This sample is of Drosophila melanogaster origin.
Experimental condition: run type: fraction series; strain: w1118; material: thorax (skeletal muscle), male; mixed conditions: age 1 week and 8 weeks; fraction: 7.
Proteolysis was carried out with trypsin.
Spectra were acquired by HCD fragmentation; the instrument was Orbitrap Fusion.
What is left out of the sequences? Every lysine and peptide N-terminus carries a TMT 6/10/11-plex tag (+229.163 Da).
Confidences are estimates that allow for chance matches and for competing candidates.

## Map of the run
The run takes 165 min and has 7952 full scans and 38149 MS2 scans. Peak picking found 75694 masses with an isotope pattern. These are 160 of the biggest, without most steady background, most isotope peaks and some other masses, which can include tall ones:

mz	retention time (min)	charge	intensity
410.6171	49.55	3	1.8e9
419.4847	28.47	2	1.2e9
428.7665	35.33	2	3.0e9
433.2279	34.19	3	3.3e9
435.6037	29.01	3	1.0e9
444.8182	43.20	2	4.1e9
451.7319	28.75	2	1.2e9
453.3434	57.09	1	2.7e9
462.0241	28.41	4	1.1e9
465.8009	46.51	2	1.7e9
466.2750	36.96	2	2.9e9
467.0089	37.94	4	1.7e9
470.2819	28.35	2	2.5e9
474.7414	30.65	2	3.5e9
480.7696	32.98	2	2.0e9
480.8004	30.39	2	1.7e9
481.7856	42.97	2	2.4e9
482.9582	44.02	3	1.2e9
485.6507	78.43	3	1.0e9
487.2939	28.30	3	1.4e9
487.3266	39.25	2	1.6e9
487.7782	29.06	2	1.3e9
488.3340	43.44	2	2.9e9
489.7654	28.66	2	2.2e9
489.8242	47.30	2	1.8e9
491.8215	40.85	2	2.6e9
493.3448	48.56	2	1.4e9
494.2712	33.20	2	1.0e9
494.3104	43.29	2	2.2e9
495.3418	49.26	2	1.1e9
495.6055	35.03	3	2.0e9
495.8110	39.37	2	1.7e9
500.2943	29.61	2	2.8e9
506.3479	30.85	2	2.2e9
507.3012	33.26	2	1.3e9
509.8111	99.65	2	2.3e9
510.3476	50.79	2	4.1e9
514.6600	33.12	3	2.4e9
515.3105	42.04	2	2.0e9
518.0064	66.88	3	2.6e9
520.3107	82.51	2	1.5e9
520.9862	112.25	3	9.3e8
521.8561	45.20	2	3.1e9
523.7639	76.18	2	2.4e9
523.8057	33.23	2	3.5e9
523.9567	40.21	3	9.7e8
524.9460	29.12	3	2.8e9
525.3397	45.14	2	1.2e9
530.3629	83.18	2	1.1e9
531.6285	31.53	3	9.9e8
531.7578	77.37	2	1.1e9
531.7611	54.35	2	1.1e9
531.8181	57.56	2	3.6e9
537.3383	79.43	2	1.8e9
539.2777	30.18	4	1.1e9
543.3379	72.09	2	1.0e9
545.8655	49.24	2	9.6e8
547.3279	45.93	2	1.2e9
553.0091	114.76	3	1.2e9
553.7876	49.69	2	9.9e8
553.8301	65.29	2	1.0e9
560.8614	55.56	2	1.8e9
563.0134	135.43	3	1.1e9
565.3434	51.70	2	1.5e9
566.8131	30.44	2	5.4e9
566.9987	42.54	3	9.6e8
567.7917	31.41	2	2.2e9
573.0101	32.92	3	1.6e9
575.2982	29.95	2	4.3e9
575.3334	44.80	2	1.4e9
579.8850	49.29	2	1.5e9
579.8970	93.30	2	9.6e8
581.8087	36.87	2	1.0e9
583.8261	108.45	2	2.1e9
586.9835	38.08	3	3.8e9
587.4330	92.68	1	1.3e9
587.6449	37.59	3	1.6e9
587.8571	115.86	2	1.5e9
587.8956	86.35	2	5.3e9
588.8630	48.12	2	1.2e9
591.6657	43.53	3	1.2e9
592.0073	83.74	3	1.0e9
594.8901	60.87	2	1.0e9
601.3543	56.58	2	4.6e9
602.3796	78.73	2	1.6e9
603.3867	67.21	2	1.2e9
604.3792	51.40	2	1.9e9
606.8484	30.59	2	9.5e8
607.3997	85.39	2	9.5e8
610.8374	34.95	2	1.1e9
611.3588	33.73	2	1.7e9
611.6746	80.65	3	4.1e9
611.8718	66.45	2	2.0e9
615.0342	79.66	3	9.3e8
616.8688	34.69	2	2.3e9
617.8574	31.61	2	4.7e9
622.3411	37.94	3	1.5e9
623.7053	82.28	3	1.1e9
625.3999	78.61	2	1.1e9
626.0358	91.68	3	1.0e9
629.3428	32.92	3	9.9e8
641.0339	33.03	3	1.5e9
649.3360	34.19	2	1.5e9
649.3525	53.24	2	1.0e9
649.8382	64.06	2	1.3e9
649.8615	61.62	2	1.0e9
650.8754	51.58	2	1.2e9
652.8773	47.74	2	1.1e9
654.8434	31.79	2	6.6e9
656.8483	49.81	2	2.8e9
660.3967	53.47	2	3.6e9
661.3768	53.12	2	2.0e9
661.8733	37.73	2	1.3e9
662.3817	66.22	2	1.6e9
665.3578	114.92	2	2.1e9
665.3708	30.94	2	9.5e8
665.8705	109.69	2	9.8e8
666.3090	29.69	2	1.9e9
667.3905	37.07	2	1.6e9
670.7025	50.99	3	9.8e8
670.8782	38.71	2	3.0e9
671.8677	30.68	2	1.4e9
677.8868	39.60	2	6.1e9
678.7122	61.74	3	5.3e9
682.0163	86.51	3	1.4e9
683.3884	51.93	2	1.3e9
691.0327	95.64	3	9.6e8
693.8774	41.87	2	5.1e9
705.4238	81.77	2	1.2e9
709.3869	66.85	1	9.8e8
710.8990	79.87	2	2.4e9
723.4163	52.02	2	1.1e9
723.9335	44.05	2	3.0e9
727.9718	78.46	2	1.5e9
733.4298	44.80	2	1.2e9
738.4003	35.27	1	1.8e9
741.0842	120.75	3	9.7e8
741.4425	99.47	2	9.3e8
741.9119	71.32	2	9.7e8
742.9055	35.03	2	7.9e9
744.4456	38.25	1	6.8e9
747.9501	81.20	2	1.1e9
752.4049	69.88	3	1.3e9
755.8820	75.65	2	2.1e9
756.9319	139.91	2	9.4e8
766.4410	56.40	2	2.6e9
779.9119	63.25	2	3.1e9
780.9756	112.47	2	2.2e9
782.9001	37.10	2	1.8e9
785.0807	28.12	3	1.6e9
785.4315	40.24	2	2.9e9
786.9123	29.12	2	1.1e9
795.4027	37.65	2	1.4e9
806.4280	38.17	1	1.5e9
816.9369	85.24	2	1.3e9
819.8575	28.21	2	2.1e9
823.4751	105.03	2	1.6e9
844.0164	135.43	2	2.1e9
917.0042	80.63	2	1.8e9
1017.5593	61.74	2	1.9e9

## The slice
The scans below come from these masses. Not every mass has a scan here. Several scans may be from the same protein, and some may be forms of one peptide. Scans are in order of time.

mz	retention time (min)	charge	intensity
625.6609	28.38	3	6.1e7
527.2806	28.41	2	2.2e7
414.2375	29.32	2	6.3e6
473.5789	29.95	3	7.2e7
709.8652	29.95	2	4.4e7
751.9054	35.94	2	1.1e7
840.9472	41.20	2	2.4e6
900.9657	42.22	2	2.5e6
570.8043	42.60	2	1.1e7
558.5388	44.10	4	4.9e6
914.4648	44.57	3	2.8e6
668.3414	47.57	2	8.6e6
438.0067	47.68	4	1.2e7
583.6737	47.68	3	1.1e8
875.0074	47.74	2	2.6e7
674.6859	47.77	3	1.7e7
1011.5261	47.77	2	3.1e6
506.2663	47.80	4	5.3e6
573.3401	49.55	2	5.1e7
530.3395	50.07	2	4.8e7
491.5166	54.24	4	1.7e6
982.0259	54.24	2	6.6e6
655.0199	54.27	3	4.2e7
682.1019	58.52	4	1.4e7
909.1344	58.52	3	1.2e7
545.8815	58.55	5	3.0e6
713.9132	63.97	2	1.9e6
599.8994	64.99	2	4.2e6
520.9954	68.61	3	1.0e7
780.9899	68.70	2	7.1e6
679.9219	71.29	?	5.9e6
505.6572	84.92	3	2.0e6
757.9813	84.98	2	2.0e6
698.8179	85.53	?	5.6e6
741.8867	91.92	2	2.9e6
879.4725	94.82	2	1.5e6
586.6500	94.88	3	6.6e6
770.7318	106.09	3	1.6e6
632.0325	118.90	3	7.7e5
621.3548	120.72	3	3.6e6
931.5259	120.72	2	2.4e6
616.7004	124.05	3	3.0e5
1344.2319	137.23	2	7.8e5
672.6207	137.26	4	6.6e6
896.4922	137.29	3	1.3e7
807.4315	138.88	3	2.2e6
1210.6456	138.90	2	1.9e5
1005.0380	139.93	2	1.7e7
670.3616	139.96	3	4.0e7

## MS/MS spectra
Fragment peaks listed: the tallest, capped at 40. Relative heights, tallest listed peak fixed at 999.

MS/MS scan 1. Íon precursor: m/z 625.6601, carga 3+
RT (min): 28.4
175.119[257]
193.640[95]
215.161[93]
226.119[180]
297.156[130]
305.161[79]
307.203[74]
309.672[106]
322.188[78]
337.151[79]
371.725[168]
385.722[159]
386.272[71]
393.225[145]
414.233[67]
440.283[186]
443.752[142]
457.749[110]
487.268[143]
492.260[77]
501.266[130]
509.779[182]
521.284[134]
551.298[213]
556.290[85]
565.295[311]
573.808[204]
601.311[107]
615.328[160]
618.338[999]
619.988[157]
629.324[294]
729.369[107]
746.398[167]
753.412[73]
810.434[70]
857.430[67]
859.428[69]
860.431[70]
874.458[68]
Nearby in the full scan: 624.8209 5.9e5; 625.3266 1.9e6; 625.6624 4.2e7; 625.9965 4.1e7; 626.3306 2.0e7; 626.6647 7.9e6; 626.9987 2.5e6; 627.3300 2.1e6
Shortlist:
- RAPSEGSSQQPQAFR (0.99)
Source protein: Zormin, isoform J (zormin, M9PBJ1)
What each peak is:
175.12,y1
322.19,y2
393.23,y3
521.28,y4
618.34,y5
309.67,y5++
746.40,y6
874.46,y7
386.27,b1
193.64,b1++
385.72,b5++
414.23,b6++
457.75,b7++
501.27,b8++
565.30,b9++
629.32,b10++
305.16,y2-NH3
601.31,y5-NH3
729.37,y6-NH3
857.43,y7-NH3
440.28,b2-NH3
753.41,b5-NH3
810.43,b6-NH3
492.26,b8-H2O++
556.29,b9-H2O++
619.99,precursor-NH3+++
226.12,int QP
297.16,int PQA

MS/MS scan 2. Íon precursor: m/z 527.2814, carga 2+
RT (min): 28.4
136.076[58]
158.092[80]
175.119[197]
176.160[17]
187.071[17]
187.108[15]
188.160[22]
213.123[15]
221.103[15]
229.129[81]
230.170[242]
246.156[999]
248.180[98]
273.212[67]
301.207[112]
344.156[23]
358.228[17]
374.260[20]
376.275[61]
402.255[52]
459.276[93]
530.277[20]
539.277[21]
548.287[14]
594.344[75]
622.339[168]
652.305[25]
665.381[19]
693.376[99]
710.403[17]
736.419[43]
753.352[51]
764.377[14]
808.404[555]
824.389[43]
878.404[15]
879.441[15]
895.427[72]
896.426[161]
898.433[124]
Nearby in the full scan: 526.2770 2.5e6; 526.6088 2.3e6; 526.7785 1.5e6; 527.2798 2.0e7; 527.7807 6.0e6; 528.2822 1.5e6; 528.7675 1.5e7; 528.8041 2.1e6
Shortlist:
- ATGYADAR (0.99)
Source protein: LP08340p (A9UNH0)
What each peak is:
175.12,y1
246.16,y2
652.31,y6
753.35,y7
301.21,b1
402.26,b2
459.28,b3
622.34,b4
693.38,b5
808.40,b6
879.44,b7
158.09,y1-NH3
229.13,y2-NH3
344.16,y3-NH3
273.21,a1
374.26,a2
594.34,a4
665.38,a5
187.07,int AD
136.08,imm. Y
230.17,cleaved tag

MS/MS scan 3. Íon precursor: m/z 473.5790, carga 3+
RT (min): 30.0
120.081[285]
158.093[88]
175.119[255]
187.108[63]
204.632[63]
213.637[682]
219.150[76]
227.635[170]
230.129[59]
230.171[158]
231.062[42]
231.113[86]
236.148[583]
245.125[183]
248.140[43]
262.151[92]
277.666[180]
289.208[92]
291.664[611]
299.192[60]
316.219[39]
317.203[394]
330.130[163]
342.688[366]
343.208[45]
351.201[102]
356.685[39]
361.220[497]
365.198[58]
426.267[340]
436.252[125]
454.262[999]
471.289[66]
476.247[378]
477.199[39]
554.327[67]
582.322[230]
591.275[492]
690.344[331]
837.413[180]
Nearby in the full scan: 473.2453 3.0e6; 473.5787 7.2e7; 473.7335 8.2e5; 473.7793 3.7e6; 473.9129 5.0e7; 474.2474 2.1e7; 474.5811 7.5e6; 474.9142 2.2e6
Shortlist:
- SHQFVDDVSR (0.99)
Source protein: Zormin, isoform J (zormin, M9PBJ1)
What each peak is:
175.12,y1
262.15,y2
361.22,y3
476.25,y4
591.28,y5
690.34,y6
837.41,y7
317.20,b1
454.26,b2
227.64,b2++
582.32,b3
291.66,b3++
365.20,b4++
158.09,y1-NH3
245.13,y2-NH3
343.21,y3-H2O
436.25,b2-H2O
356.69,b4-NH3++
289.21,a1
426.27,a2
554.33,a3
187.11,int VS
231.06,int DD
330.13,int VDD
477.20,int FVDD
120.08,imm. F
230.17,cleaved tag

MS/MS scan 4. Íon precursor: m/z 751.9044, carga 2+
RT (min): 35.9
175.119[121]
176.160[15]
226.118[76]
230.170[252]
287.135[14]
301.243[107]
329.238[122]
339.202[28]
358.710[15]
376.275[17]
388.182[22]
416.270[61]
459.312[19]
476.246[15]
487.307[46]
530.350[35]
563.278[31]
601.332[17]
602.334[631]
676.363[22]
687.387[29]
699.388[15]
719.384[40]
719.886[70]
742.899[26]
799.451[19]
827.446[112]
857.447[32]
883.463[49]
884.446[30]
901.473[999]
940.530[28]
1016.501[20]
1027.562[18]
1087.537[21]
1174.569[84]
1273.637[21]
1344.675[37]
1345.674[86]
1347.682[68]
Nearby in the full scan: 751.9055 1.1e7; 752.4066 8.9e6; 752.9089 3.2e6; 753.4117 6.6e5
Shortlist:
- VSADPQISATER (0.99)
Source protein: LP08340p (A9UNH0)
What each peak is:
175.12,y1
476.25,y4
563.28,y5
676.36,y6
901.47,y8
1016.50,y9
1087.54,y10
1174.57,y11
329.24,b1
416.27,b2
487.31,b3
602.33,b4
699.39,b5
827.45,b6
940.53,b7
1027.56,b8
287.14,y2-NH3
388.18,y3-NH3
883.46,y8-H2O
884.45,y8-NH3
301.24,a1
459.31,a3
799.45,a6
742.90,precursor-H2O++
226.12,int PQ
339.20,int PQI
230.17,cleaved tag

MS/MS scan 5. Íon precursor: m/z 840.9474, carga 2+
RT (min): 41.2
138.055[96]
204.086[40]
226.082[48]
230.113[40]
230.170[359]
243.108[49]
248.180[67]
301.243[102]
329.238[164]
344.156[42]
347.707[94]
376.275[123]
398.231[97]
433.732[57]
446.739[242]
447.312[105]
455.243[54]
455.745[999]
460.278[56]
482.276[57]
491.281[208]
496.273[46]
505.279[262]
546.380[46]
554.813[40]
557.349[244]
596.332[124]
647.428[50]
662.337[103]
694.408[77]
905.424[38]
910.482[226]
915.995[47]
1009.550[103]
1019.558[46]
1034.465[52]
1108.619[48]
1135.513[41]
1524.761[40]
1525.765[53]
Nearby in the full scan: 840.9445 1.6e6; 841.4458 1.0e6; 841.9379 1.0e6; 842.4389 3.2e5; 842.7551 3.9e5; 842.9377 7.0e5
Shortlist:
- VMSDNEETVAK (0.99)
Source protein: Zormin, isoform J (zormin, M9PBJ1)
What each peak is:
376.28,y1
447.31,y2
546.38,y3
647.43,y4
1019.56,y7
329.24,b1
460.28,b2
662.34,b4
905.42,b6
1034.47,b7
1135.51,b8
301.24,a1
230.17,cleaved tag

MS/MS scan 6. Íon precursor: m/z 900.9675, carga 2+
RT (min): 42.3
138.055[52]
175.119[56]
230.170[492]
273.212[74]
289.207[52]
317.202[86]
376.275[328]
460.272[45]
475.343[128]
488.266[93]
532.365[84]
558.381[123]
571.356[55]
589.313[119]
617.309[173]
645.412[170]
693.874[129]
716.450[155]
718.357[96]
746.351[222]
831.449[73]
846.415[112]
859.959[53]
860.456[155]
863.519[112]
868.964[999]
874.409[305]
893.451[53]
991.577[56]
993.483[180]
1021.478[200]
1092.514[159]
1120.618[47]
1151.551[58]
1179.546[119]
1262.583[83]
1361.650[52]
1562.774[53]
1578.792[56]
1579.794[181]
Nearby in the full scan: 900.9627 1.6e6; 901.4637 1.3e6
Shortlist:
- SGNEEQFASM(ox)VK (0.99)
Source protein: Alpha-amylase B (Amy-d, P81641) (or a close relative)
What each peak is:
376.28,y1
475.34,y2
317.20,b1
488.27,b3
617.31,b4
746.35,b5
874.41,b6
1021.48,b7
1092.51,b8
1179.55,b9
558.38,y3-CH4SO
645.41,y4-CH4SO
716.45,y5-CH4SO
863.52,y6-CH4SO
991.58,y7-CH4SO
1120.62,y8-CH4SO
1262.58,b10-CH4SO
1361.65,b11-CH4SO
289.21,a1
460.27,a3
589.31,a4
718.36,a5
846.42,a6
993.48,a7
1151.55,a9
868.96,precursor-CH4SO++
230.17,cleaved tag

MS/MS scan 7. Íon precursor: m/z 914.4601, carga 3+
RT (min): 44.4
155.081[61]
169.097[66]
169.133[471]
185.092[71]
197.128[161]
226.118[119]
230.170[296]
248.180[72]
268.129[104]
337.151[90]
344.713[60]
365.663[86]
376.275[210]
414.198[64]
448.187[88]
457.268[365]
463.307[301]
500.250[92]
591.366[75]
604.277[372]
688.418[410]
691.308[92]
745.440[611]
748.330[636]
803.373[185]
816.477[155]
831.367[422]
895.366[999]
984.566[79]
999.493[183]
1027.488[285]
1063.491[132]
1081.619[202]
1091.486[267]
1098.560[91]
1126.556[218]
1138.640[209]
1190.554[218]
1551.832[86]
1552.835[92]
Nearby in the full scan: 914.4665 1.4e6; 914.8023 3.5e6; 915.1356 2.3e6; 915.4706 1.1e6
Shortlist:
- DSGDSGM(ox)PVVPSTQGPAPAGPQSK (0.90)
Source protein: Chitinase-like protein Idgf3 (Idgf3, Q8MLZ7)
What each peak is:
376.28,y1
463.31,y2
591.37,y3
688.42,y4
344.71,y4++
745.44,y5
816.48,y6
457.27,y7++
984.57,y8
1081.62,y9
1138.64,y10
1551.83,y14
604.28,b4
691.31,b5
748.33,b6
895.37,b7
1091.49,b9
1190.55,b10
831.37,b7-CH4SO
1027.49,b9-CH4SO
1126.56,b10-CH4SO
1063.49,a9
155.08,int GP
169.10,int PA
169.13,int PV-CO
185.09,int PS
197.13,int PV
226.12,int PQ
414.20,int PSTQ
230.17,cleaved tag
1552.84,y14 M+1

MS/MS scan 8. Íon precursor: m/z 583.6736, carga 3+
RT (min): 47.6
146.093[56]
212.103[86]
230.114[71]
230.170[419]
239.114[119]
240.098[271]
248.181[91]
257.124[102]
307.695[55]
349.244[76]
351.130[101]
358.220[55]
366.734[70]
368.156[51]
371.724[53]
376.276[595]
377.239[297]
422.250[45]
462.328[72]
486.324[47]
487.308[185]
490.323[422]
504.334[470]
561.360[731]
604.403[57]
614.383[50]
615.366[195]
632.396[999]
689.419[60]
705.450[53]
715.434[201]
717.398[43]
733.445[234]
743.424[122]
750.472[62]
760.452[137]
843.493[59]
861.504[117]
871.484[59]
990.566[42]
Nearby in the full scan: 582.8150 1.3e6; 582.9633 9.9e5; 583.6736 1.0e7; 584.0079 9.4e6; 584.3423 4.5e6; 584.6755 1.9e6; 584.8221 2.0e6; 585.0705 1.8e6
Shortlist:
- FIAATQQQQQK (0.99)
Source protein: Zormin, isoform J (zormin, M9PBJ1)
What each peak is:
376.28,y1
504.33,y2
760.45,y4
377.24,b1
490.32,b2
561.36,b3
632.40,b4
733.45,b5
861.50,b6
486.32,y2-H2O
487.31,y2-NH3
615.37,y3-NH3
743.42,y4-NH3
871.48,y5-NH3
614.38,b4-H2O
715.43,b5-H2O
843.49,b6-H2O
349.24,a1
462.33,a2
604.40,a4
705.45,a5
212.10,int TQ-H2O
230.11,int TQ
257.12,int QQ
230.17,cleaved tag

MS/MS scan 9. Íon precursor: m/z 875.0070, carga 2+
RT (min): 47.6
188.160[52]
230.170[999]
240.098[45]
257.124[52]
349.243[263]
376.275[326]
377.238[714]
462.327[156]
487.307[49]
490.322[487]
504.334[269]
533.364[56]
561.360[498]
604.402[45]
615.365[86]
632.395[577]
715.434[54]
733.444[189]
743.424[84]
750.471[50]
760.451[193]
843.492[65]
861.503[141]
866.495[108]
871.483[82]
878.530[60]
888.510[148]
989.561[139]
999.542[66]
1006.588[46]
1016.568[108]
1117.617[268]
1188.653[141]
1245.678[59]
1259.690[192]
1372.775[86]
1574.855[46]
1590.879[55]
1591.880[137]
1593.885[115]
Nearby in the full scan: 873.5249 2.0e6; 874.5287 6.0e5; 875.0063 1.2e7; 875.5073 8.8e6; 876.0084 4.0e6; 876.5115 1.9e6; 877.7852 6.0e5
The same neutral mass as scan 8, in a different charge state and at about the same time. The peaks in common include that scan's b2, b3, b4, b5, b6, y1, y2 and y4.
Shortlist:
- FIAATQQQQQK (0.99)
Source protein: Zormin, isoform J (zormin, M9PBJ1)
What each peak is:
376.28,y1
504.33,y2
760.45,y4
888.51,y5
1016.57,y6
1188.65,y8
1259.69,y9
1372.78,y10
377.24,b1
490.32,b2
561.36,b3
632.40,b4
733.44,b5
861.50,b6
989.56,b7
1117.62,b8
1245.68,b9
487.31,y2-NH3
615.37,y3-NH3
743.42,y4-NH3
871.48,y5-NH3
999.54,y6-NH3
715.43,b5-H2O
843.49,b6-H2O
349.24,a1
462.33,a2
533.36,a3
604.40,a4
866.50,precursor-NH3++
257.12,int QQ
230.17,cleaved tag

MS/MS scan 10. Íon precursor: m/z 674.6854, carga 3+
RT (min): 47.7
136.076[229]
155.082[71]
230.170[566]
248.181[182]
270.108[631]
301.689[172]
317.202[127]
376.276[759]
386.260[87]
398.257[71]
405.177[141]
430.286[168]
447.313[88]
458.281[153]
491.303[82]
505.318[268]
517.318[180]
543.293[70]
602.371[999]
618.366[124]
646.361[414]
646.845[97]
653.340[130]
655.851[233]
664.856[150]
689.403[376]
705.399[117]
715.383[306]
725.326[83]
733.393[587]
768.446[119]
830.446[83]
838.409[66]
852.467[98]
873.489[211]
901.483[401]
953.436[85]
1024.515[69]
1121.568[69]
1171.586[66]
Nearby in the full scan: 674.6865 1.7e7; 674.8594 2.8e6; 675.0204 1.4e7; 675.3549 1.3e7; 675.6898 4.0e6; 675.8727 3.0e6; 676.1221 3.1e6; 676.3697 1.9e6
Shortlist:
- SLSESPAPGDYSPEK (0.99)
Source protein: Uncharacterized protein, isoform I (Dmel\CG8086, M9PB71)
What each peak is:
376.28,y1
505.32,y2
602.37,y3
301.69,y3++
689.40,y4
852.47,y5
1024.52,y7
1121.57,y8
317.20,b1
430.29,b2
517.32,b3
646.36,b4
733.39,b5
830.45,b6
901.48,b7
715.38,b5-H2O
618.37,a4
705.40,a5
873.49,a7
155.08,int PG
270.11,int PGD
136.08,imm. Y
230.17,cleaved tag

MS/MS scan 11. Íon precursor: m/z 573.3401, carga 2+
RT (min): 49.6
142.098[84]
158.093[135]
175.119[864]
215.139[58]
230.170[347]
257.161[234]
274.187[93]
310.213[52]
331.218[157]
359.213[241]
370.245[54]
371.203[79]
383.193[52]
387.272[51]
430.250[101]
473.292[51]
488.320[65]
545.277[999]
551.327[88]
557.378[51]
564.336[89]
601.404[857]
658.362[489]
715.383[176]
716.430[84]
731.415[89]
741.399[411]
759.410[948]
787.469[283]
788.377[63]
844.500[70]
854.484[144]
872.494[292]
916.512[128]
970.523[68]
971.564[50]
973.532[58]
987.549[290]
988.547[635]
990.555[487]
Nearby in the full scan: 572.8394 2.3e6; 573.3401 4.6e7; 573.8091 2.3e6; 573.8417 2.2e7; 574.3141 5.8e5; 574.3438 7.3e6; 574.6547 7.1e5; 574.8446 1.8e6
Shortlist:
- EADLTIVR (0.99)
Source protein: LP08340p (A9UNH0)
What each peak is:
175.12,y1
274.19,y2
387.27,y3
488.32,y4
601.40,y5
716.43,y6
787.47,y7
359.21,b1
430.25,b2
545.28,b3
658.36,b4
759.41,b5
872.49,b6
971.56,b7
158.09,y1-NH3
257.16,y2-NH3
370.25,y3-NH3
741.40,b5-H2O
854.48,b6-H2O
331.22,a1
731.42,a5
844.50,a6
564.34,precursor-H2O++
215.14,int LT
230.17,cleaved tag

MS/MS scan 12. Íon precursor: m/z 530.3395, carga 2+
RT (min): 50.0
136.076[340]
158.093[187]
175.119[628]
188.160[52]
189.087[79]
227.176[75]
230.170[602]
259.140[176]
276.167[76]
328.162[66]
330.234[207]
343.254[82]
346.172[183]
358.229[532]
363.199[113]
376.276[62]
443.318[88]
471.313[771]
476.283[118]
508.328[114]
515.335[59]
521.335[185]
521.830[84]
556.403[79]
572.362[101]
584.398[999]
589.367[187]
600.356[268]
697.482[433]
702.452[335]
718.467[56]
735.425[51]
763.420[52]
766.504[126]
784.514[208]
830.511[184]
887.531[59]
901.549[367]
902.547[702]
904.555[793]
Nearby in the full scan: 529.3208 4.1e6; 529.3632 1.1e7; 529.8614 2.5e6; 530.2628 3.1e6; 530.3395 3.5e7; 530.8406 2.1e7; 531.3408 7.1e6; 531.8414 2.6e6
Shortlist:
- QLLISTR (0.99)
Source protein: Zormin, isoform J (zormin, M9PBJ1)
What each peak is:
175.12,y1
276.17,y2
363.20,y3
476.28,y4
589.37,y5
702.45,y6
358.23,b1
471.31,b2
584.40,b3
697.48,b4
784.51,b5
158.09,y1-NH3
259.14,y2-NH3
346.17,y3-NH3
766.50,b5-H2O
330.23,a1
443.32,a2
556.40,a3
521.34,precursor-H2O++
521.83,precursor-NH3++
189.09,int ST
227.18,int LL
230.17,cleaved tag

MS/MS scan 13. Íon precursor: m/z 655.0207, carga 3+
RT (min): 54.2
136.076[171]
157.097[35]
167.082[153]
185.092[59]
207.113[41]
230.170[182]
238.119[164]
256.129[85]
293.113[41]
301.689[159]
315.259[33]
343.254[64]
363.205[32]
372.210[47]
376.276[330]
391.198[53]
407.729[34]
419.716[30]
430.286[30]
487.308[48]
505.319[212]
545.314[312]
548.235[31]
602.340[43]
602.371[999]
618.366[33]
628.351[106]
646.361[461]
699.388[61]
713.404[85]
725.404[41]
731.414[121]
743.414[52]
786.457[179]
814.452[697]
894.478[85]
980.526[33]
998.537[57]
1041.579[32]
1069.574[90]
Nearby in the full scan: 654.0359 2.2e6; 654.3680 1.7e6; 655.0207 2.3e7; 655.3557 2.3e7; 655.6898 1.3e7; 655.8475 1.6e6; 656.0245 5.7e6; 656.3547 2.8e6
Shortlist:
- ISDTPAPSAYEPEK (0.99)
Source protein: Uncharacterized protein, isoform I (Dmel\CG8086, M9PB71)
What each peak is:
376.28,y1
505.32,y2
602.37,y3
301.69,y3++
731.41,y4
894.48,y5
343.25,b1
430.29,b2
545.31,b3
646.36,b4
743.41,b5
814.45,b6
998.54,b8
1069.57,b9
487.31,y2-H2O
713.40,y4-H2O
628.35,b4-H2O
725.40,b5-H2O
980.53,b8-H2O
315.26,a1
618.37,a4
786.46,a6
1041.58,a9
157.10,int PS-CO
167.08,int PS-H2O
185.09,int PS
238.12,int APS-H2O
256.13,int APS
293.11,int YE
548.24,int PSAYE
136.08,imm. Y
230.17,cleaved tag

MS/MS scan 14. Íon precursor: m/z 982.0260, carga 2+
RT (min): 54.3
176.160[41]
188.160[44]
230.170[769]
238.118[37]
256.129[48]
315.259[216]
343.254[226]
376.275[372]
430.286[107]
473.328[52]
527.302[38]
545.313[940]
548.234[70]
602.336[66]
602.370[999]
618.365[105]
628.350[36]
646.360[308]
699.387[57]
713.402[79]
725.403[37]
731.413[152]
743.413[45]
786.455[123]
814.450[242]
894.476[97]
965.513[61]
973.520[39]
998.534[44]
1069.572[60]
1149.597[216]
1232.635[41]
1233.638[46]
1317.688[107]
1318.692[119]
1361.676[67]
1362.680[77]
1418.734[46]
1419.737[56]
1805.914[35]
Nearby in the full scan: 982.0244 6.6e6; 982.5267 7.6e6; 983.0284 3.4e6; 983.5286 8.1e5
The same neutral mass as scan 13, at another charge and at about the same time. Shared peaks include that scan's b5, b6, b8, b9, y1, y3, y4 and y5.
Shortlist:
- ISDTPAPSAYEPEK (0.99)
Source protein: Uncharacterized protein, isoform I (Dmel\CG8086, M9PB71)
What each peak is:
376.28,y1
602.37,y3
731.41,y4
894.48,y5
965.51,y6
1149.60,y8
1317.69,y10
1418.73,y11
343.25,b1
430.29,b2
545.31,b3
646.36,b4
743.41,b5
814.45,b6
998.53,b8
1069.57,b9
1232.64,b10
1361.68,b11
713.40,y4-H2O
527.30,b3-H2O
628.35,b4-H2O
725.40,b5-H2O
315.26,a1
618.37,a4
786.46,a6
238.12,int APS-H2O
256.13,int APS
548.23,int PSAYE
230.17,cleaved tag
1233.64,b10 M+1
1318.69,y10 M+1
1362.68,b11 M+1
1419.74,y11 M+1

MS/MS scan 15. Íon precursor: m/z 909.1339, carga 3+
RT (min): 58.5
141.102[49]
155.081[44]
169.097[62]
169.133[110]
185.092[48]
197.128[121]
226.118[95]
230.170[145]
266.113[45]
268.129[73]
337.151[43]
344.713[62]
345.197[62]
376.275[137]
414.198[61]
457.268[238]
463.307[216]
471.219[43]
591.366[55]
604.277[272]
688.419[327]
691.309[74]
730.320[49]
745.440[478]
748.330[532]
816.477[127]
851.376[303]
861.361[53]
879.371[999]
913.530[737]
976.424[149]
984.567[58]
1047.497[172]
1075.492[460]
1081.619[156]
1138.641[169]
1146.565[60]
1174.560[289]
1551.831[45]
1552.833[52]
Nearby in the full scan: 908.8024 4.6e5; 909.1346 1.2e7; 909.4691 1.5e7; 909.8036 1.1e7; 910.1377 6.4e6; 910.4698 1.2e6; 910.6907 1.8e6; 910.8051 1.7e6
Against scan 7, this peptide measures about 15.98 Da lighter. Shared peaks include that scan's y4++, y5, y6, y7++, y8, y9, y10 and y14. Shifted by that mass: that scan's b7 to 879.37, b9 to 1075.49, b10 to 1174.56.
Shortlist:
- DSGDSGMPVVPSTQGPAPAGPQSK (0.99)
Source protein: Chitinase-like protein Idgf3 (Idgf3, Q8MLZ7)
What each peak is:
376.28,y1
463.31,y2
591.37,y3
688.42,y4
344.71,y4++
745.44,y5
816.48,y6
913.53,y7
457.27,y7++
984.57,y8
1081.62,y9
1138.64,y10
1551.83,y14
345.20,b1
604.28,b4
691.31,b5
748.33,b6
879.37,b7
976.42,b8
1075.49,b9
1174.56,b10
730.32,b6-H2O
861.36,b7-H2O
851.38,a7
1047.50,a9
1146.57,a10
141.10,int PA-CO
155.08,int GP
169.10,int PA
169.13,int PV-CO
185.09,int PS
197.13,int PV
226.12,int PQ
414.20,int PSTQ
471.22,int PSTQG
230.17,cleaved tag
1552.83,y14 M+1

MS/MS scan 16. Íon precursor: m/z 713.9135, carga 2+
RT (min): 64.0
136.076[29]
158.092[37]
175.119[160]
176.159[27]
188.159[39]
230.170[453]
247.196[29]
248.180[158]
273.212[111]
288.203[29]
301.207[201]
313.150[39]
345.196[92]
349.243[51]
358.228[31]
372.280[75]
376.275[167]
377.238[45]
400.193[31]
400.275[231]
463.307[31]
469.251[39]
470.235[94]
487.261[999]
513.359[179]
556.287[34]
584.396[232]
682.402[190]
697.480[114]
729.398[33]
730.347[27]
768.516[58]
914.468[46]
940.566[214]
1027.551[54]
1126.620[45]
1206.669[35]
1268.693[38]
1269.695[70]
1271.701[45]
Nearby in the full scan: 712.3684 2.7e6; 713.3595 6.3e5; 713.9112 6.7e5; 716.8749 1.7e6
Shortlist:
- AVLALAGDPSGAR (0.99)
Source protein: Gastrulation defective protein 1 homolog (CG5543, Q9W1J3)
What each peak is:
175.12,y1
487.26,y5
730.35,y8
914.47,y10
1027.55,y11
1126.62,y12
301.21,b1
400.28,b2
513.36,b3
584.40,b4
697.48,b5
768.52,b6
940.57,b8
158.09,y1-NH3
469.25,y5-H2O
470.24,y5-NH3
273.21,a1
372.28,a2
313.15,int PSGA
230.17,cleaved tag

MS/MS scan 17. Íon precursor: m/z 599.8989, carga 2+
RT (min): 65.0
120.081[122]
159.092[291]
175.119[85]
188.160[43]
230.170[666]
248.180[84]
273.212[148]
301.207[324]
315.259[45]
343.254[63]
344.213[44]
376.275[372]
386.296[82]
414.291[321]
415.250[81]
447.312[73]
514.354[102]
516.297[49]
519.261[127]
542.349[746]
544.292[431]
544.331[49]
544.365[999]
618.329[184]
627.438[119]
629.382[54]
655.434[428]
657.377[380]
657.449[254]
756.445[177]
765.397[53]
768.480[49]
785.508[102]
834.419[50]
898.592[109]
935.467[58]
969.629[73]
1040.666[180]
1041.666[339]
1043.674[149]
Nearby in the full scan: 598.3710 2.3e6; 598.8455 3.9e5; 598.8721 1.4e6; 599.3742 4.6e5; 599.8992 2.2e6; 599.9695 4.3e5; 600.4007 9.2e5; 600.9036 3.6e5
Shortlist:
- ALQLPAK (0.98)
Source protein: Putative ATP-dependent RNA helicase DHX57 (Dmel\CG1582, Q9VZ55)
What each peak is:
376.28,y1
447.31,y2
544.37,y3
657.45,y4
785.51,y5
898.59,y6
301.21,b1
414.29,b2
542.35,b3
655.43,b4
768.48,y5-NH3
273.21,a1
386.30,a2
514.35,a3
627.44,a4
230.17,cleaved tag

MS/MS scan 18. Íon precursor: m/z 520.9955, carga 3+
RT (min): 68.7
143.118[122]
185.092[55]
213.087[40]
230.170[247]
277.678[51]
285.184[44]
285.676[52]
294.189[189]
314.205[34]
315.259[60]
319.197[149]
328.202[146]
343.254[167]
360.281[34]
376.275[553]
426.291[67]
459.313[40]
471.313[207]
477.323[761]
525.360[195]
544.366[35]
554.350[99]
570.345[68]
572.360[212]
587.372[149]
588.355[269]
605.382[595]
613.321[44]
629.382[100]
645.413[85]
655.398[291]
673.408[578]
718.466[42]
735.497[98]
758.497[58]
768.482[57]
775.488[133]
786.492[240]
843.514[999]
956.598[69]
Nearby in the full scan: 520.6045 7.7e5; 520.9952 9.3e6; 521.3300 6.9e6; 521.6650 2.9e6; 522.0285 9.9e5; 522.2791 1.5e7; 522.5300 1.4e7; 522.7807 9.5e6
Shortlist:
- IQTTLGIQTK (0.99)
Source protein: Zormin, isoform J (zormin, M9PBJ1)
What each peak is:
376.28,y1
477.32,y2
605.38,y3
718.47,y4
775.49,y5
343.25,b1
471.31,b2
572.36,b3
673.41,b4
786.49,b5
843.51,b6
956.60,b7
459.31,y2-H2O
587.37,y3-H2O
588.36,y3-NH3
294.19,y3-H2O++
554.35,b3-H2O
655.40,b4-H2O
768.48,b5-H2O
315.26,a1
544.37,a3
645.41,a4
758.50,a5
230.17,cleaved tag

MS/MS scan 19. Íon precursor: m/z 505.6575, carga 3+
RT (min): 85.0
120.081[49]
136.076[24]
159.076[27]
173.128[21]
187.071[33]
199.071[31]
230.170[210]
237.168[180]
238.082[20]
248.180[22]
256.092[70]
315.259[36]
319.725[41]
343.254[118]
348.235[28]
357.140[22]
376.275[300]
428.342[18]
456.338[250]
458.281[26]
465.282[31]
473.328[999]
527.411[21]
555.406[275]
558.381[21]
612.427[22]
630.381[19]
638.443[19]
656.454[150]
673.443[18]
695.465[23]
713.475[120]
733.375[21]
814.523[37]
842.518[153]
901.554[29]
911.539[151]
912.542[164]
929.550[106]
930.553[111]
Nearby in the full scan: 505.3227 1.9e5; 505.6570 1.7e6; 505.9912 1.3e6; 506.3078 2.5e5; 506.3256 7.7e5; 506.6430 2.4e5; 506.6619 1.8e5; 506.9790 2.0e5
Shortlist:
- LLVTGESLPK (0.99)
Source protein: Gastrulation defective protein 1 homolog (CG5543, Q9W1J3)
What each peak is:
376.28,y1
473.33,y2
237.17,y2++
673.44,y4
343.25,b1
456.34,b2
555.41,b3
656.45,b4
713.48,b5
842.52,b6
929.55,b7
638.44,b4-H2O
695.47,b5-H2O
911.54,b7-H2O
315.26,a1
428.34,a2
527.41,a3
814.52,a6
901.55,a7
159.08,int TG
187.07,int GE
230.17,cleaved tag
912.54,b7-H2O M+1
930.55,b7 M+1

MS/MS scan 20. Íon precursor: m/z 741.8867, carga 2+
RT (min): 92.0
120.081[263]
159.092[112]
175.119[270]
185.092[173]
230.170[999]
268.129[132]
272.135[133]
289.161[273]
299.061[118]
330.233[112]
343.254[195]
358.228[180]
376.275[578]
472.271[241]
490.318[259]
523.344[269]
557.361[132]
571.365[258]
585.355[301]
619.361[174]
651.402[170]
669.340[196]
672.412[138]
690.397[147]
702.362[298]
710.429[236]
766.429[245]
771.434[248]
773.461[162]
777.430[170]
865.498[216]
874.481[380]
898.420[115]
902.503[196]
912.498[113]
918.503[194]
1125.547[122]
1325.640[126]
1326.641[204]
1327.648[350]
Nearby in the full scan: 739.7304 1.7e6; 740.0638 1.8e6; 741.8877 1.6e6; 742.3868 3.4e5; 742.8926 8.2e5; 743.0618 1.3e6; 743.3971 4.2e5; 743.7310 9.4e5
Shortlist:
- QNLWFFENR (0.99)
Source protein: LD24471p (LD24471, O77477)
What each peak is:
175.12,y1
289.16,y2
898.42,y6
1125.55,y8
358.23,b1
472.27,b2
585.36,b3
771.43,b4
918.50,b5
272.14,y2-NH3
330.23,a1
557.36,a3
120.08,imm. F
159.09,imm. W
230.17,cleaved tag

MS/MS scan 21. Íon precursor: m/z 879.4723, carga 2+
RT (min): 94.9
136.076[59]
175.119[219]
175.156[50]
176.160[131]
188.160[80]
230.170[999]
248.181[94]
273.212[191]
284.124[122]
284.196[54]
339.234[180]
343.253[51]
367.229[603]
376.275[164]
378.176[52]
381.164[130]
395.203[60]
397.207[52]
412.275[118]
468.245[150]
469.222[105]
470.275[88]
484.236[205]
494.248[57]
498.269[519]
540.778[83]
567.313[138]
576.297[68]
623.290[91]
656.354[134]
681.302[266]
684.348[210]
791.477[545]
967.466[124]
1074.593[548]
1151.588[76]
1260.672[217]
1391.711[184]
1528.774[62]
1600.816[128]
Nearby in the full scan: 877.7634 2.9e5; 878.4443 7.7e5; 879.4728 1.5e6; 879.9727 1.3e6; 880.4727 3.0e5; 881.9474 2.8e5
Shortlist:
- HMWPADLAVIYGR (0.99)
Source protein: Alpha-amylase B (Amy-d, P81641) (or a close relative)
What each peak is:
175.12,y1
395.20,y3
791.48,y7
1074.59,y10
1260.67,y11
1391.71,y12
367.23,b1
498.27,b2
684.35,b3
967.47,b6
484.24,b6++
540.78,b7++
1151.59,b8
576.30,b8++
378.18,y3-NH3
339.23,a1
470.28,a2
656.35,a3
284.12,int PAD
284.20,int LAV
397.21,int PADL
468.25,int PADLA
567.31,int PADLAV
136.08,imm. Y
230.17,cleaved tag

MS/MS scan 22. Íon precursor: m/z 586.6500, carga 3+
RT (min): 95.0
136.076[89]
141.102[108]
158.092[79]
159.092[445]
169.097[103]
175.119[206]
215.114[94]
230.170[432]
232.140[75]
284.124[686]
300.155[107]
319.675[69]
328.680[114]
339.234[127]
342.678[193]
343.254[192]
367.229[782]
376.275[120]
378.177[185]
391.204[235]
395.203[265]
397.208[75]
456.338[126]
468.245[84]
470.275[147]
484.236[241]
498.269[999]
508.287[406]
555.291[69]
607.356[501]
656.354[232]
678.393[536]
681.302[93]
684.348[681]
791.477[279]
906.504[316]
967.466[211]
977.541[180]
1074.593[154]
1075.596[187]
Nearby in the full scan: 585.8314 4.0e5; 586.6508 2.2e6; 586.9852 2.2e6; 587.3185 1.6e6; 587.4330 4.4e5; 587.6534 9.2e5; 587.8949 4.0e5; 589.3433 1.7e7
The same neutral mass as scan 21, in a different charge state and at about the same time. Shared peaks include scan 21's b2, b3, b6, b6++, y1, y3, y7 and y10.
Shortlist:
- HMWPADLAVIYGR (0.99)
Source protein: Alpha-amylase B (Amy-d, P81641) (or a close relative)
What each peak is:
175.12,y1
232.14,y2
395.20,y3
508.29,y4
607.36,y5
678.39,y6
791.48,y7
906.50,y8
977.54,y9
1074.59,y10
367.23,b1
498.27,b2
684.35,b3
342.68,b3++
391.20,b4++
967.47,b6
484.24,b6++
158.09,y1-NH3
215.11,y2-NH3
378.18,y3-NH3
339.23,a1
470.28,a2
656.35,a3
141.10,int PA-CO
169.10,int PA
284.12,int PAD
300.16,int ADL
397.21,int PADL
468.25,int PADLA
136.08,imm. Y
159.09,imm. W
230.17,cleaved tag
1075.60,y10 M+1

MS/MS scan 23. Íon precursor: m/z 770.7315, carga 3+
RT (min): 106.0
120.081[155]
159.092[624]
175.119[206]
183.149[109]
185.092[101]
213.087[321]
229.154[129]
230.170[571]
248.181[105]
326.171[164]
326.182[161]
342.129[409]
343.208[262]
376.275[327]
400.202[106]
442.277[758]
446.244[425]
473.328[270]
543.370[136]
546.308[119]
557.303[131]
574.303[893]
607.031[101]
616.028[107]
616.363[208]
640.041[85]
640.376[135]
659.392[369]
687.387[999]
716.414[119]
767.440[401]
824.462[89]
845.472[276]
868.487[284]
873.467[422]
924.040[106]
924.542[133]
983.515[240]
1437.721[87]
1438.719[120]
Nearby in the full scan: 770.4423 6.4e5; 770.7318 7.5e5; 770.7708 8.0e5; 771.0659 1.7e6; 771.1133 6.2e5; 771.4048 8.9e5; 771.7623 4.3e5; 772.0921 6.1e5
Shortlist:
- TDQLWPDEIDTPLDVPAR (0.99)
Source protein: Pre-rRNA-processing protein TSR1 homolog (Tsr1, Q9VP47)
What each peak is:
175.12,y1
343.21,y3
442.28,y4
557.30,y5
767.44,y7
868.49,y8
983.52,y9
1437.72,y13
446.24,b2
574.30,b3
687.39,b4
873.47,b5
326.18,y3-NH3
546.31,a3
659.39,a4
845.47,a5
185.09,int PD-CO
213.09,int PD
326.17,int PLD
342.13,int PDE
159.09,imm. W
230.17,cleaved tag
1438.72,y13 M+1

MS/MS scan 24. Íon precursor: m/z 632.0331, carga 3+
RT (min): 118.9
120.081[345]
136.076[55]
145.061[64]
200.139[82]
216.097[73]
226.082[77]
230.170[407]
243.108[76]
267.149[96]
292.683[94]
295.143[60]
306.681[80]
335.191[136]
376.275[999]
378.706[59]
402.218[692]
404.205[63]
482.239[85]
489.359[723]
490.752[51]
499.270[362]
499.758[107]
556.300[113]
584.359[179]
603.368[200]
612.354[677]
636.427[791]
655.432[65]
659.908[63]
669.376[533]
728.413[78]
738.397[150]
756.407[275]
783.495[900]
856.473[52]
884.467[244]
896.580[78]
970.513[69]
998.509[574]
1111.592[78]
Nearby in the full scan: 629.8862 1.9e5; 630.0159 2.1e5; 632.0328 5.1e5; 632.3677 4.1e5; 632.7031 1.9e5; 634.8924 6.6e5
Shortlist:
- GDPLGSQNIFFLK (0.99)
Source protein: Probable cytochrome P450 6g2 (Cyp6g2, Q9V675)
What each peak is:
376.28,y1
489.36,y2
636.43,y3
783.50,y4
896.58,y5
402.22,b2
499.27,b3
612.35,b4
669.38,b5
756.41,b6
884.47,b7
998.51,b8
1111.59,b9
738.40,b6-H2O
584.36,a4
728.41,a6
856.47,a7
970.51,a8
145.06,int GS
216.10,int SQ
243.11,int QN
267.15,int FF-CO
295.14,int FF
120.08,imm. F
230.17,cleaved tag

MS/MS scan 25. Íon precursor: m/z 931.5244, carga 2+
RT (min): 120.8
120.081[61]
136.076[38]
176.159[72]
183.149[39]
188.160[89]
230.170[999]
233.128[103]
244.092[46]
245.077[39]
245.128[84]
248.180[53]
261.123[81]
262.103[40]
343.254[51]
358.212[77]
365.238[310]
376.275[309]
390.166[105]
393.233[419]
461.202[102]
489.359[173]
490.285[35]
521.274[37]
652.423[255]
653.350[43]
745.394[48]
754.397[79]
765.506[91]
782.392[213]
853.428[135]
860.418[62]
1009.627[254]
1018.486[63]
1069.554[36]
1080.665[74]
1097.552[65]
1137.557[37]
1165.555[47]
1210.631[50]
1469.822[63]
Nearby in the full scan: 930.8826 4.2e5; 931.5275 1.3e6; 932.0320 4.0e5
Shortlist:
- YPYEAPFIYLK (0.99)
Source protein: Putative ATP-dependent RNA helicase DHX57 (Dmel\CG1582, Q9VZ55)
What each peak is:
376.28,y1
489.36,y2
652.42,y3
765.51,y4
1009.63,y6
1080.67,y7
1469.82,y10
393.23,b1
490.29,b2
653.35,b3
782.39,b4
853.43,b5
1097.55,b7
1210.63,b8
365.24,a1
754.40,a4
1069.55,a7
233.13,int PY-CO
245.13,int PF
261.12,int PY
358.21,int PFI
390.17,int PYE
461.20,int PYEA
521.27,int PFIY
120.08,imm. F
136.08,imm. Y
230.17,cleaved tag

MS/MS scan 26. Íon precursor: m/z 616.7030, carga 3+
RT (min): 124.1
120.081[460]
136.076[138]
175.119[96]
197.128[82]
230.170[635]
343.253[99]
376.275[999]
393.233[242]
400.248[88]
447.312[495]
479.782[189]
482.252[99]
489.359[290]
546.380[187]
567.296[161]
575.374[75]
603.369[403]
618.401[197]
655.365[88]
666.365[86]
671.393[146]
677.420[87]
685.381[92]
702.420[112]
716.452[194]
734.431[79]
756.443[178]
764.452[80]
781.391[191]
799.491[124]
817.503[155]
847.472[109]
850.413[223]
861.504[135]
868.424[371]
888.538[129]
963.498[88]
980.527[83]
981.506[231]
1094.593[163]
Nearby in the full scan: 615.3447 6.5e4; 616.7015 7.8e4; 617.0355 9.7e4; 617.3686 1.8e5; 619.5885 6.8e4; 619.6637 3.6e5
Shortlist:
- YPLLTALNDELK (0.98)
Source protein: Chitinase 7 (Cht7, Q9VZV2)
What each peak is:
376.28,y1
489.36,y2
618.40,y3
847.47,y5
393.23,b1
603.37,b3
716.45,b4
817.50,b5
888.54,b6
671.39,y10-NH3++
799.49,b5-H2O
575.37,a3
136.08,imm. Y
230.17,cleaved tag

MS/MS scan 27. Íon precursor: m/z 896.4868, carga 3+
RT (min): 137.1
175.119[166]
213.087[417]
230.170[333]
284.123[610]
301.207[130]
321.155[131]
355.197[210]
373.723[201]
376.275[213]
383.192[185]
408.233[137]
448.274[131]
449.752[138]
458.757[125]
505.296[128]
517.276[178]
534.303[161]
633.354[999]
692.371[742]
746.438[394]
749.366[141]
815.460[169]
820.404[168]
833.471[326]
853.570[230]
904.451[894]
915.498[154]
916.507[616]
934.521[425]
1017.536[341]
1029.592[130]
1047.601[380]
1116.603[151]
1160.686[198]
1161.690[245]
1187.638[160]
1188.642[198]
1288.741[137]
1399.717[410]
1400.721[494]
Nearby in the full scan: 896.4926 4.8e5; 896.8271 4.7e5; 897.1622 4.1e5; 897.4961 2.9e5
Shortlist:
- AFGQLSTLLQPDAVLPDASPVYR (0.90)
Source protein: Aldehyde oxidase 1 (AOX1, Q9VF53)
What each peak is:
175.12,y1
534.30,y4
692.37,y6
904.45,y8
1017.54,y9
1116.60,y10
1187.64,y11
1399.72,y13
301.21,b1
448.27,b2
505.30,b3
633.35,b4
746.44,b5
833.47,b6
934.52,b7
1047.60,b8
1160.69,b9
1288.74,b10
321.16,y2-NH3
517.28,y4-NH3
815.46,b6-H2O
916.51,b7-H2O
1029.59,b8-H2O
213.09,int PD
284.12,int PDA
355.20,int ASPV
383.19,int PDAV
230.17,cleaved tag
1161.69,b9 M+1
1188.64,y11 M+1
1400.72,y13 M+1

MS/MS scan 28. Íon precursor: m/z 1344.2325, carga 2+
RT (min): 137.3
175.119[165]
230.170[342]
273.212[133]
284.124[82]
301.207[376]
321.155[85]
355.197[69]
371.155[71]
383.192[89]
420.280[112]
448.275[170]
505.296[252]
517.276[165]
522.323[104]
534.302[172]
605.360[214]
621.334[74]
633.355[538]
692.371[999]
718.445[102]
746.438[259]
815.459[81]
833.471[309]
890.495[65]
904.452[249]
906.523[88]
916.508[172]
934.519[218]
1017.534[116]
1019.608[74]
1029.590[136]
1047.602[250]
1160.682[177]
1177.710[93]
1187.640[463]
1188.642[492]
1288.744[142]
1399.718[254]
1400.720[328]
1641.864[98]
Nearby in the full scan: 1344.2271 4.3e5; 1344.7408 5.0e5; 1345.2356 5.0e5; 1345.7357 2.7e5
The same neutral mass as scan 27, in a different charge state and at about the same time. Recurring here: scan 27's b10, y1, y4, y6, y8, y9, y11 and y13.
Shortlist:
- AFGQLSTLLQPDAVLPDASPVYR (0.99)
Source protein: Aldehyde oxidase 1 (AOX1, Q9VF53)
What each peak is:
175.12,y1
534.30,y4
621.33,y5
692.37,y6
904.45,y8
1017.53,y9
1187.64,y11
1399.72,y13
301.21,b1
448.28,b2
505.30,b3
633.36,b4
746.44,b5
833.47,b6
934.52,b7
1047.60,b8
1160.68,b9
1288.74,b10
321.16,y2-NH3
517.28,y4-NH3
815.46,b6-H2O
916.51,b7-H2O
1029.59,b8-H2O
273.21,a1
420.28,a2
605.36,a4
718.45,a5
906.52,a7
1019.61,a8
284.12,int PDA
355.20,int ASPV
371.16,int PDAS
383.19,int PDAV
230.17,cleaved tag
1188.64,y11 M+1
1400.72,y13 M+1

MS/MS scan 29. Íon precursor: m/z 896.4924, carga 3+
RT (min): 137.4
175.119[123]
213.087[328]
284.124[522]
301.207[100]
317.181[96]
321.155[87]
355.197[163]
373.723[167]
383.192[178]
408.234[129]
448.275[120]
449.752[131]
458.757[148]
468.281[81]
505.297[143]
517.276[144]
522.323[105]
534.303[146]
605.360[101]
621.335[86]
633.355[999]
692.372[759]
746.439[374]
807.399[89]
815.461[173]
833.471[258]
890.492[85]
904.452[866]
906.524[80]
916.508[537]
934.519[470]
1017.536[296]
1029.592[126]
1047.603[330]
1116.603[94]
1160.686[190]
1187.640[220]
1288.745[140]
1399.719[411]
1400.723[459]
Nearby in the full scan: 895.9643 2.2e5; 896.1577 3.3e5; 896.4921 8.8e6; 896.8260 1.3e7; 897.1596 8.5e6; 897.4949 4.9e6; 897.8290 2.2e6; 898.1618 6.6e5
The same neutral mass as scan 28, at another charge and at about the same time. Recurring here: scan 28's y1, y4, y5, y6, y8, y9, y11 and y13.
Shortlist:
- AFGQLSTLLQPDAVLPDASPVYR (0.99)
Source protein: Aldehyde oxidase 1 (AOX1, Q9VF53)
What each peak is:
175.12,y1
534.30,y4
621.34,y5
692.37,y6
807.40,y7
904.45,y8
1017.54,y9
1116.60,y10
1187.64,y11
1399.72,y13
301.21,b1
448.28,b2
505.30,b3
633.36,b4
746.44,b5
833.47,b6
934.52,b7
1047.60,b8
1160.69,b9
1288.75,b10
321.16,y2-NH3
517.28,y4-NH3
815.46,b6-H2O
916.51,b7-H2O
1029.59,b8-H2O
605.36,a4
906.52,a7
890.49,precursor-H2O+++
213.09,int PD
284.12,int PDA
355.20,int ASPV
383.19,int PDAV
1400.72,y13 M+1

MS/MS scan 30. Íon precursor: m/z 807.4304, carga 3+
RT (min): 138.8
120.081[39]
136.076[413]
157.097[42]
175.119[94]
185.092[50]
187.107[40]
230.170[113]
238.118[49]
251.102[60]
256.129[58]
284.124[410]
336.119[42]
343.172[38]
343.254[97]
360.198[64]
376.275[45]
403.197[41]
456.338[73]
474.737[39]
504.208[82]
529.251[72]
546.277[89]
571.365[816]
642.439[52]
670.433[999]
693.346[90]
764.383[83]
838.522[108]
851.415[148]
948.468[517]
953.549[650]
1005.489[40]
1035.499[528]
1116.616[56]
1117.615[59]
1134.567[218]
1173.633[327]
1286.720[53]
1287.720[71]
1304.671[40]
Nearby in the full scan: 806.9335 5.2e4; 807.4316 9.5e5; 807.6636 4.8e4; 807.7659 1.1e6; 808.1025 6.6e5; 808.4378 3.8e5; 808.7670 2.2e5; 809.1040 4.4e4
Shortlist:
- LLDVPADYGLVSPSAFWGQR (0.99)
Source protein: Ensconsin, isoform F (ens, A8JNK1)
What each peak is:
175.12,y1
360.20,y3
546.28,y4
693.35,y5
764.38,y6
851.42,y7
948.47,y8
474.74,y8++
1035.50,y9
1134.57,y10
1304.67,y12
343.25,b1
456.34,b2
571.37,b3
670.43,b4
838.52,b6
953.55,b7
1116.62,b8
1173.63,b9
1286.72,b10
343.17,y3-NH3
529.25,y4-NH3
642.44,a4
157.10,int SP-CO
185.09,int SP
187.11,int VS
238.12,int PSA-H2O
256.13,int PSA
284.12,int PAD
336.12,int DYG
403.20,int PSAF
504.21,int PADYG
120.08,imm. F
136.08,imm. Y
230.17,cleaved tag
1117.62,b8 M+1
1287.72,b10 M+1

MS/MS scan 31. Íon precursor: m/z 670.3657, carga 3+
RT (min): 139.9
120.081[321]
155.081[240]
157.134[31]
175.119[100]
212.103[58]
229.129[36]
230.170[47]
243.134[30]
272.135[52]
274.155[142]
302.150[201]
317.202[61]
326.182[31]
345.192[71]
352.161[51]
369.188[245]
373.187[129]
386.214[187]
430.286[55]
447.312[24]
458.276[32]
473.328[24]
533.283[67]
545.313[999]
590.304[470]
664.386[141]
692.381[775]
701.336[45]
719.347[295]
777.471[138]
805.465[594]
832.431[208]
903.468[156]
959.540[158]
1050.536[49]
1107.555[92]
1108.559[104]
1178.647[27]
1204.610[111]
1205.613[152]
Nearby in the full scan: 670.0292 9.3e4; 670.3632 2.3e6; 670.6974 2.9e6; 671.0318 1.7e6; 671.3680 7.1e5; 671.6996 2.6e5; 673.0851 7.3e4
Shortlist:
- SLDFLPGFALEGFPNR (0.90)
Source protein: Alpha-aminoadipic semialdehyde synthase, mitochondrial (BEST:CK02318, Q6NP53)
What each peak is:
175.12,y1
386.21,y3
533.28,y4
590.30,y5
719.35,y6
832.43,y7
903.47,y8
1050.54,y9
1107.56,y10
1204.61,y11
317.20,b1
430.29,b2
545.31,b3
692.38,b4
805.47,b5
959.54,b7
272.14,y2-NH3
369.19,y3-NH3
701.34,y6-H2O
664.39,a4
777.47,a5
155.08,int PG
212.10,int PN
243.13,int LE
302.15,int PGF
373.19,int PGFA
120.08,imm. F
230.17,cleaved tag
1108.56,y10 M+1
1205.61,y11 M+1

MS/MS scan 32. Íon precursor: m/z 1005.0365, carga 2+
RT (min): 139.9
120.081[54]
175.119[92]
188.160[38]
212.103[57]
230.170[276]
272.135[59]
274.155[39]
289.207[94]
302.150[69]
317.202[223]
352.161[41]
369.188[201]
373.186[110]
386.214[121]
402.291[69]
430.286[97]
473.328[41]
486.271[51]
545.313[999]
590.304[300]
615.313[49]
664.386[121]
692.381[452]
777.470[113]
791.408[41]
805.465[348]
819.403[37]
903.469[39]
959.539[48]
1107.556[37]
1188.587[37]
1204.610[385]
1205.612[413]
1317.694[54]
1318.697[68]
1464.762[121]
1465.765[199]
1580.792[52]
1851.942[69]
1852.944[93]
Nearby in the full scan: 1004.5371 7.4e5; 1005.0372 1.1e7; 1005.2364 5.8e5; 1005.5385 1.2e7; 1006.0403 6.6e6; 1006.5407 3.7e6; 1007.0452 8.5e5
Same neutral mass as scan 31, at another charge and at about the same time. Shared peaks include scan 31's b5, b7, y1, y3, y5, y8, y10 and y11.
Shortlist:
- SLDFLPGFALEGFPNR (0.99)
Source protein: Alpha-aminoadipic semialdehyde synthase, mitochondrial (BEST:CK02318, Q6NP53)
What each peak is:
175.12,y1
386.21,y3
590.30,y5
903.47,y8
1107.56,y10
1204.61,y11
1317.69,y12
1464.76,y13
317.20,b1
430.29,b2
545.31,b3
692.38,b4
805.47,b5
959.54,b7
272.14,y2-NH3
369.19,y3-NH3
289.21,a1
402.29,a2
664.39,a4
777.47,a5
212.10,int PN
302.15,int PGF
373.19,int PGFA
486.27,int PGFAL
615.31,int PGFALE
120.08,imm. F
230.17,cleaved tag
1205.61,y11 M+1
1318.70,y12 M+1
1465.77,y13 M+1

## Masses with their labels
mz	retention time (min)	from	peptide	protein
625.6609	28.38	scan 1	RAPSEGSSQQPQAFR	zormin
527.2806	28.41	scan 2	ATGYADAR	LP08340p (A9UNH0)
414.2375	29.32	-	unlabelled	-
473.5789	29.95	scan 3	SHQFVDDVSR	zormin
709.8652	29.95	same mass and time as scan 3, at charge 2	SHQFVDDVSR	zormin
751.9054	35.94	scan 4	VSADPQISATER	LP08340p (A9UNH0)
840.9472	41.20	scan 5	VMSDNEETVAK	zormin
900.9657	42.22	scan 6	SGNEEQFASM(ox)VK	Amy-d (or a close relative)
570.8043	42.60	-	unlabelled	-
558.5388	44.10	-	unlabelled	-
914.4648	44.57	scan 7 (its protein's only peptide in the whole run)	DSGDSGM(ox)PVVPSTQGPAPAGPQSK	Idgf3 (rests on one peptide)
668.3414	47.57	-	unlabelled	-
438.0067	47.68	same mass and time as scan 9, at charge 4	FIAATQQQQQK	zormin
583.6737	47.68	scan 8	FIAATQQQQQK	zormin
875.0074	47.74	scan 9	FIAATQQQQQK	zormin
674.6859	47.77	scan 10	SLSESPAPGDYSPEK	Uncharacterized protein, isoform I (M9PB71)
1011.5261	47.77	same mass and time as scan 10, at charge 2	SLSESPAPGDYSPEK	Uncharacterized protein, isoform I (M9PB71)
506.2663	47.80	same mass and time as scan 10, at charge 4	SLSESPAPGDYSPEK	Uncharacterized protein, isoform I (M9PB71)
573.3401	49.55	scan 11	EADLTIVR	LP08340p (A9UNH0)
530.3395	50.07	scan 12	QLLISTR	zormin
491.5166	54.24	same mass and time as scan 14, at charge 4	ISDTPAPSAYEPEK	Uncharacterized protein, isoform I (M9PB71)
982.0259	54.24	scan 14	ISDTPAPSAYEPEK	Uncharacterized protein, isoform I (M9PB71)
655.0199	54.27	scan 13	ISDTPAPSAYEPEK	Uncharacterized protein, isoform I (M9PB71)
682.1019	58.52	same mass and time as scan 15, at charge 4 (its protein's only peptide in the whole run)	DSGDSGMPVVPSTQGPAPAGPQSK	Idgf3 (rests on one peptide)
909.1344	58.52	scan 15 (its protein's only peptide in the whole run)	DSGDSGMPVVPSTQGPAPAGPQSK	Idgf3 (rests on one peptide)
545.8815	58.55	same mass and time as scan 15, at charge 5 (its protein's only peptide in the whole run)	DSGDSGMPVVPSTQGPAPAGPQSK	Idgf3 (rests on one peptide)
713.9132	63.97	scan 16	AVLALAGDPSGAR	CG5543
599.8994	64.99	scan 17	ALQLPAK	Putative ATP-dependent RNA helicase DHX57 (Q9VZ55)
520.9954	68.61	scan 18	IQTTLGIQTK	zormin
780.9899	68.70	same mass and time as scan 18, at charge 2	IQTTLGIQTK	zormin
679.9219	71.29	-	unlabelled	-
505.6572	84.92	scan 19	LLVTGESLPK	CG5543
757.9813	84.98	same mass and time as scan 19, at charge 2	LLVTGESLPK	CG5543
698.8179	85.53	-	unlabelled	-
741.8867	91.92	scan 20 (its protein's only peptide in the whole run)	QNLWFFENR	LD24471p (O77477) (rests on one peptide)
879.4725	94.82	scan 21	HMWPADLAVIYGR	Amy-d (or a close relative)
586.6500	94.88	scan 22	HMWPADLAVIYGR	Amy-d (or a close relative)
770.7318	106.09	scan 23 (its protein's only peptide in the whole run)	TDQLWPDEIDTPLDVPAR	Tsr1 (rests on one peptide)
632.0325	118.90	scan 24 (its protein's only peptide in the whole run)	GDPLGSQNIFFLK	Cyp6g2 (rests on one peptide)
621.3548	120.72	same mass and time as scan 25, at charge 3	YPYEAPFIYLK	Putative ATP-dependent RNA helicase DHX57 (Q9VZ55)
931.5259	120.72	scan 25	YPYEAPFIYLK	Putative ATP-dependent RNA helicase DHX57 (Q9VZ55)
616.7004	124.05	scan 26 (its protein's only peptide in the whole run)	YPLLTALNDELK	Cht7 (rests on one peptide)
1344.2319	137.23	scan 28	AFGQLSTLLQPDAVLPDASPVYR	AOX1
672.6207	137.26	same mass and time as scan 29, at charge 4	AFGQLSTLLQPDAVLPDASPVYR	AOX1
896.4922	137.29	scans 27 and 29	AFGQLSTLLQPDAVLPDASPVYR	AOX1
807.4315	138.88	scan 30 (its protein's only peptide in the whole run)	LLDVPADYGLVSPSAFWGQR	ens (rests on one peptide)
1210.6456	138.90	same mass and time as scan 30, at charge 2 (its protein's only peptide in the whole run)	LLDVPADYGLVSPSAFWGQR	ens (rests on one peptide)
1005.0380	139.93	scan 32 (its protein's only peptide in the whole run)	SLDFLPGFALEGFPNR	Alpha-aminoadipic semialdehyde synthase, mitochondrial (Q6NP53) (rests on one peptide)
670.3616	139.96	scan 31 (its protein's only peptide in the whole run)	SLDFLPGFALEGFPNR	Alpha-aminoadipic semialdehyde synthase, mitochondrial (Q6NP53) (rests on one peptide)

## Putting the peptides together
- Scans 1, 3, 5, 8, 9, 12 and 18: 6 peptides of Zormin, isoform J (zormin, M9PBJ1). These scans cover residues 759-769, 790-796, 817-826, 3092-3102, 3351-3360 and 3376-3390 of its 3664 residues.
- Scans 2, 4 and 11: 3 peptides of LP08340p (A9UNH0). These scans cover residues 169-180 and 430-445 of its 642 residues.
- Scans 6, 21 and 22: 2 peptides of Alpha-amylase B (Amy-d, P81641). These scans cover residues 89-100 and 208-220 of its 494 residues. Each could also come from a close relative.
- Scans 10, 13 and 14: 2 peptides of Uncharacterized protein, isoform I (Dmel\CG8086, M9PB71). These scans cover residues 1252-1266 and 1352-1365 of its 1603 residues.
- Scans 16 and 19: 2 peptides of Gastrulation defective protein 1 homolog (CG5543, Q9W1J3). These scans cover residues 184-196 and 438-447 of its 655 residues.
- Scans 17 and 25: 2 peptides of Putative ATP-dependent RNA helicase DHX57 (Dmel\CG1582, Q9VZ55). These scans cover residues 307-317 and 498-504 of its 1288 residues.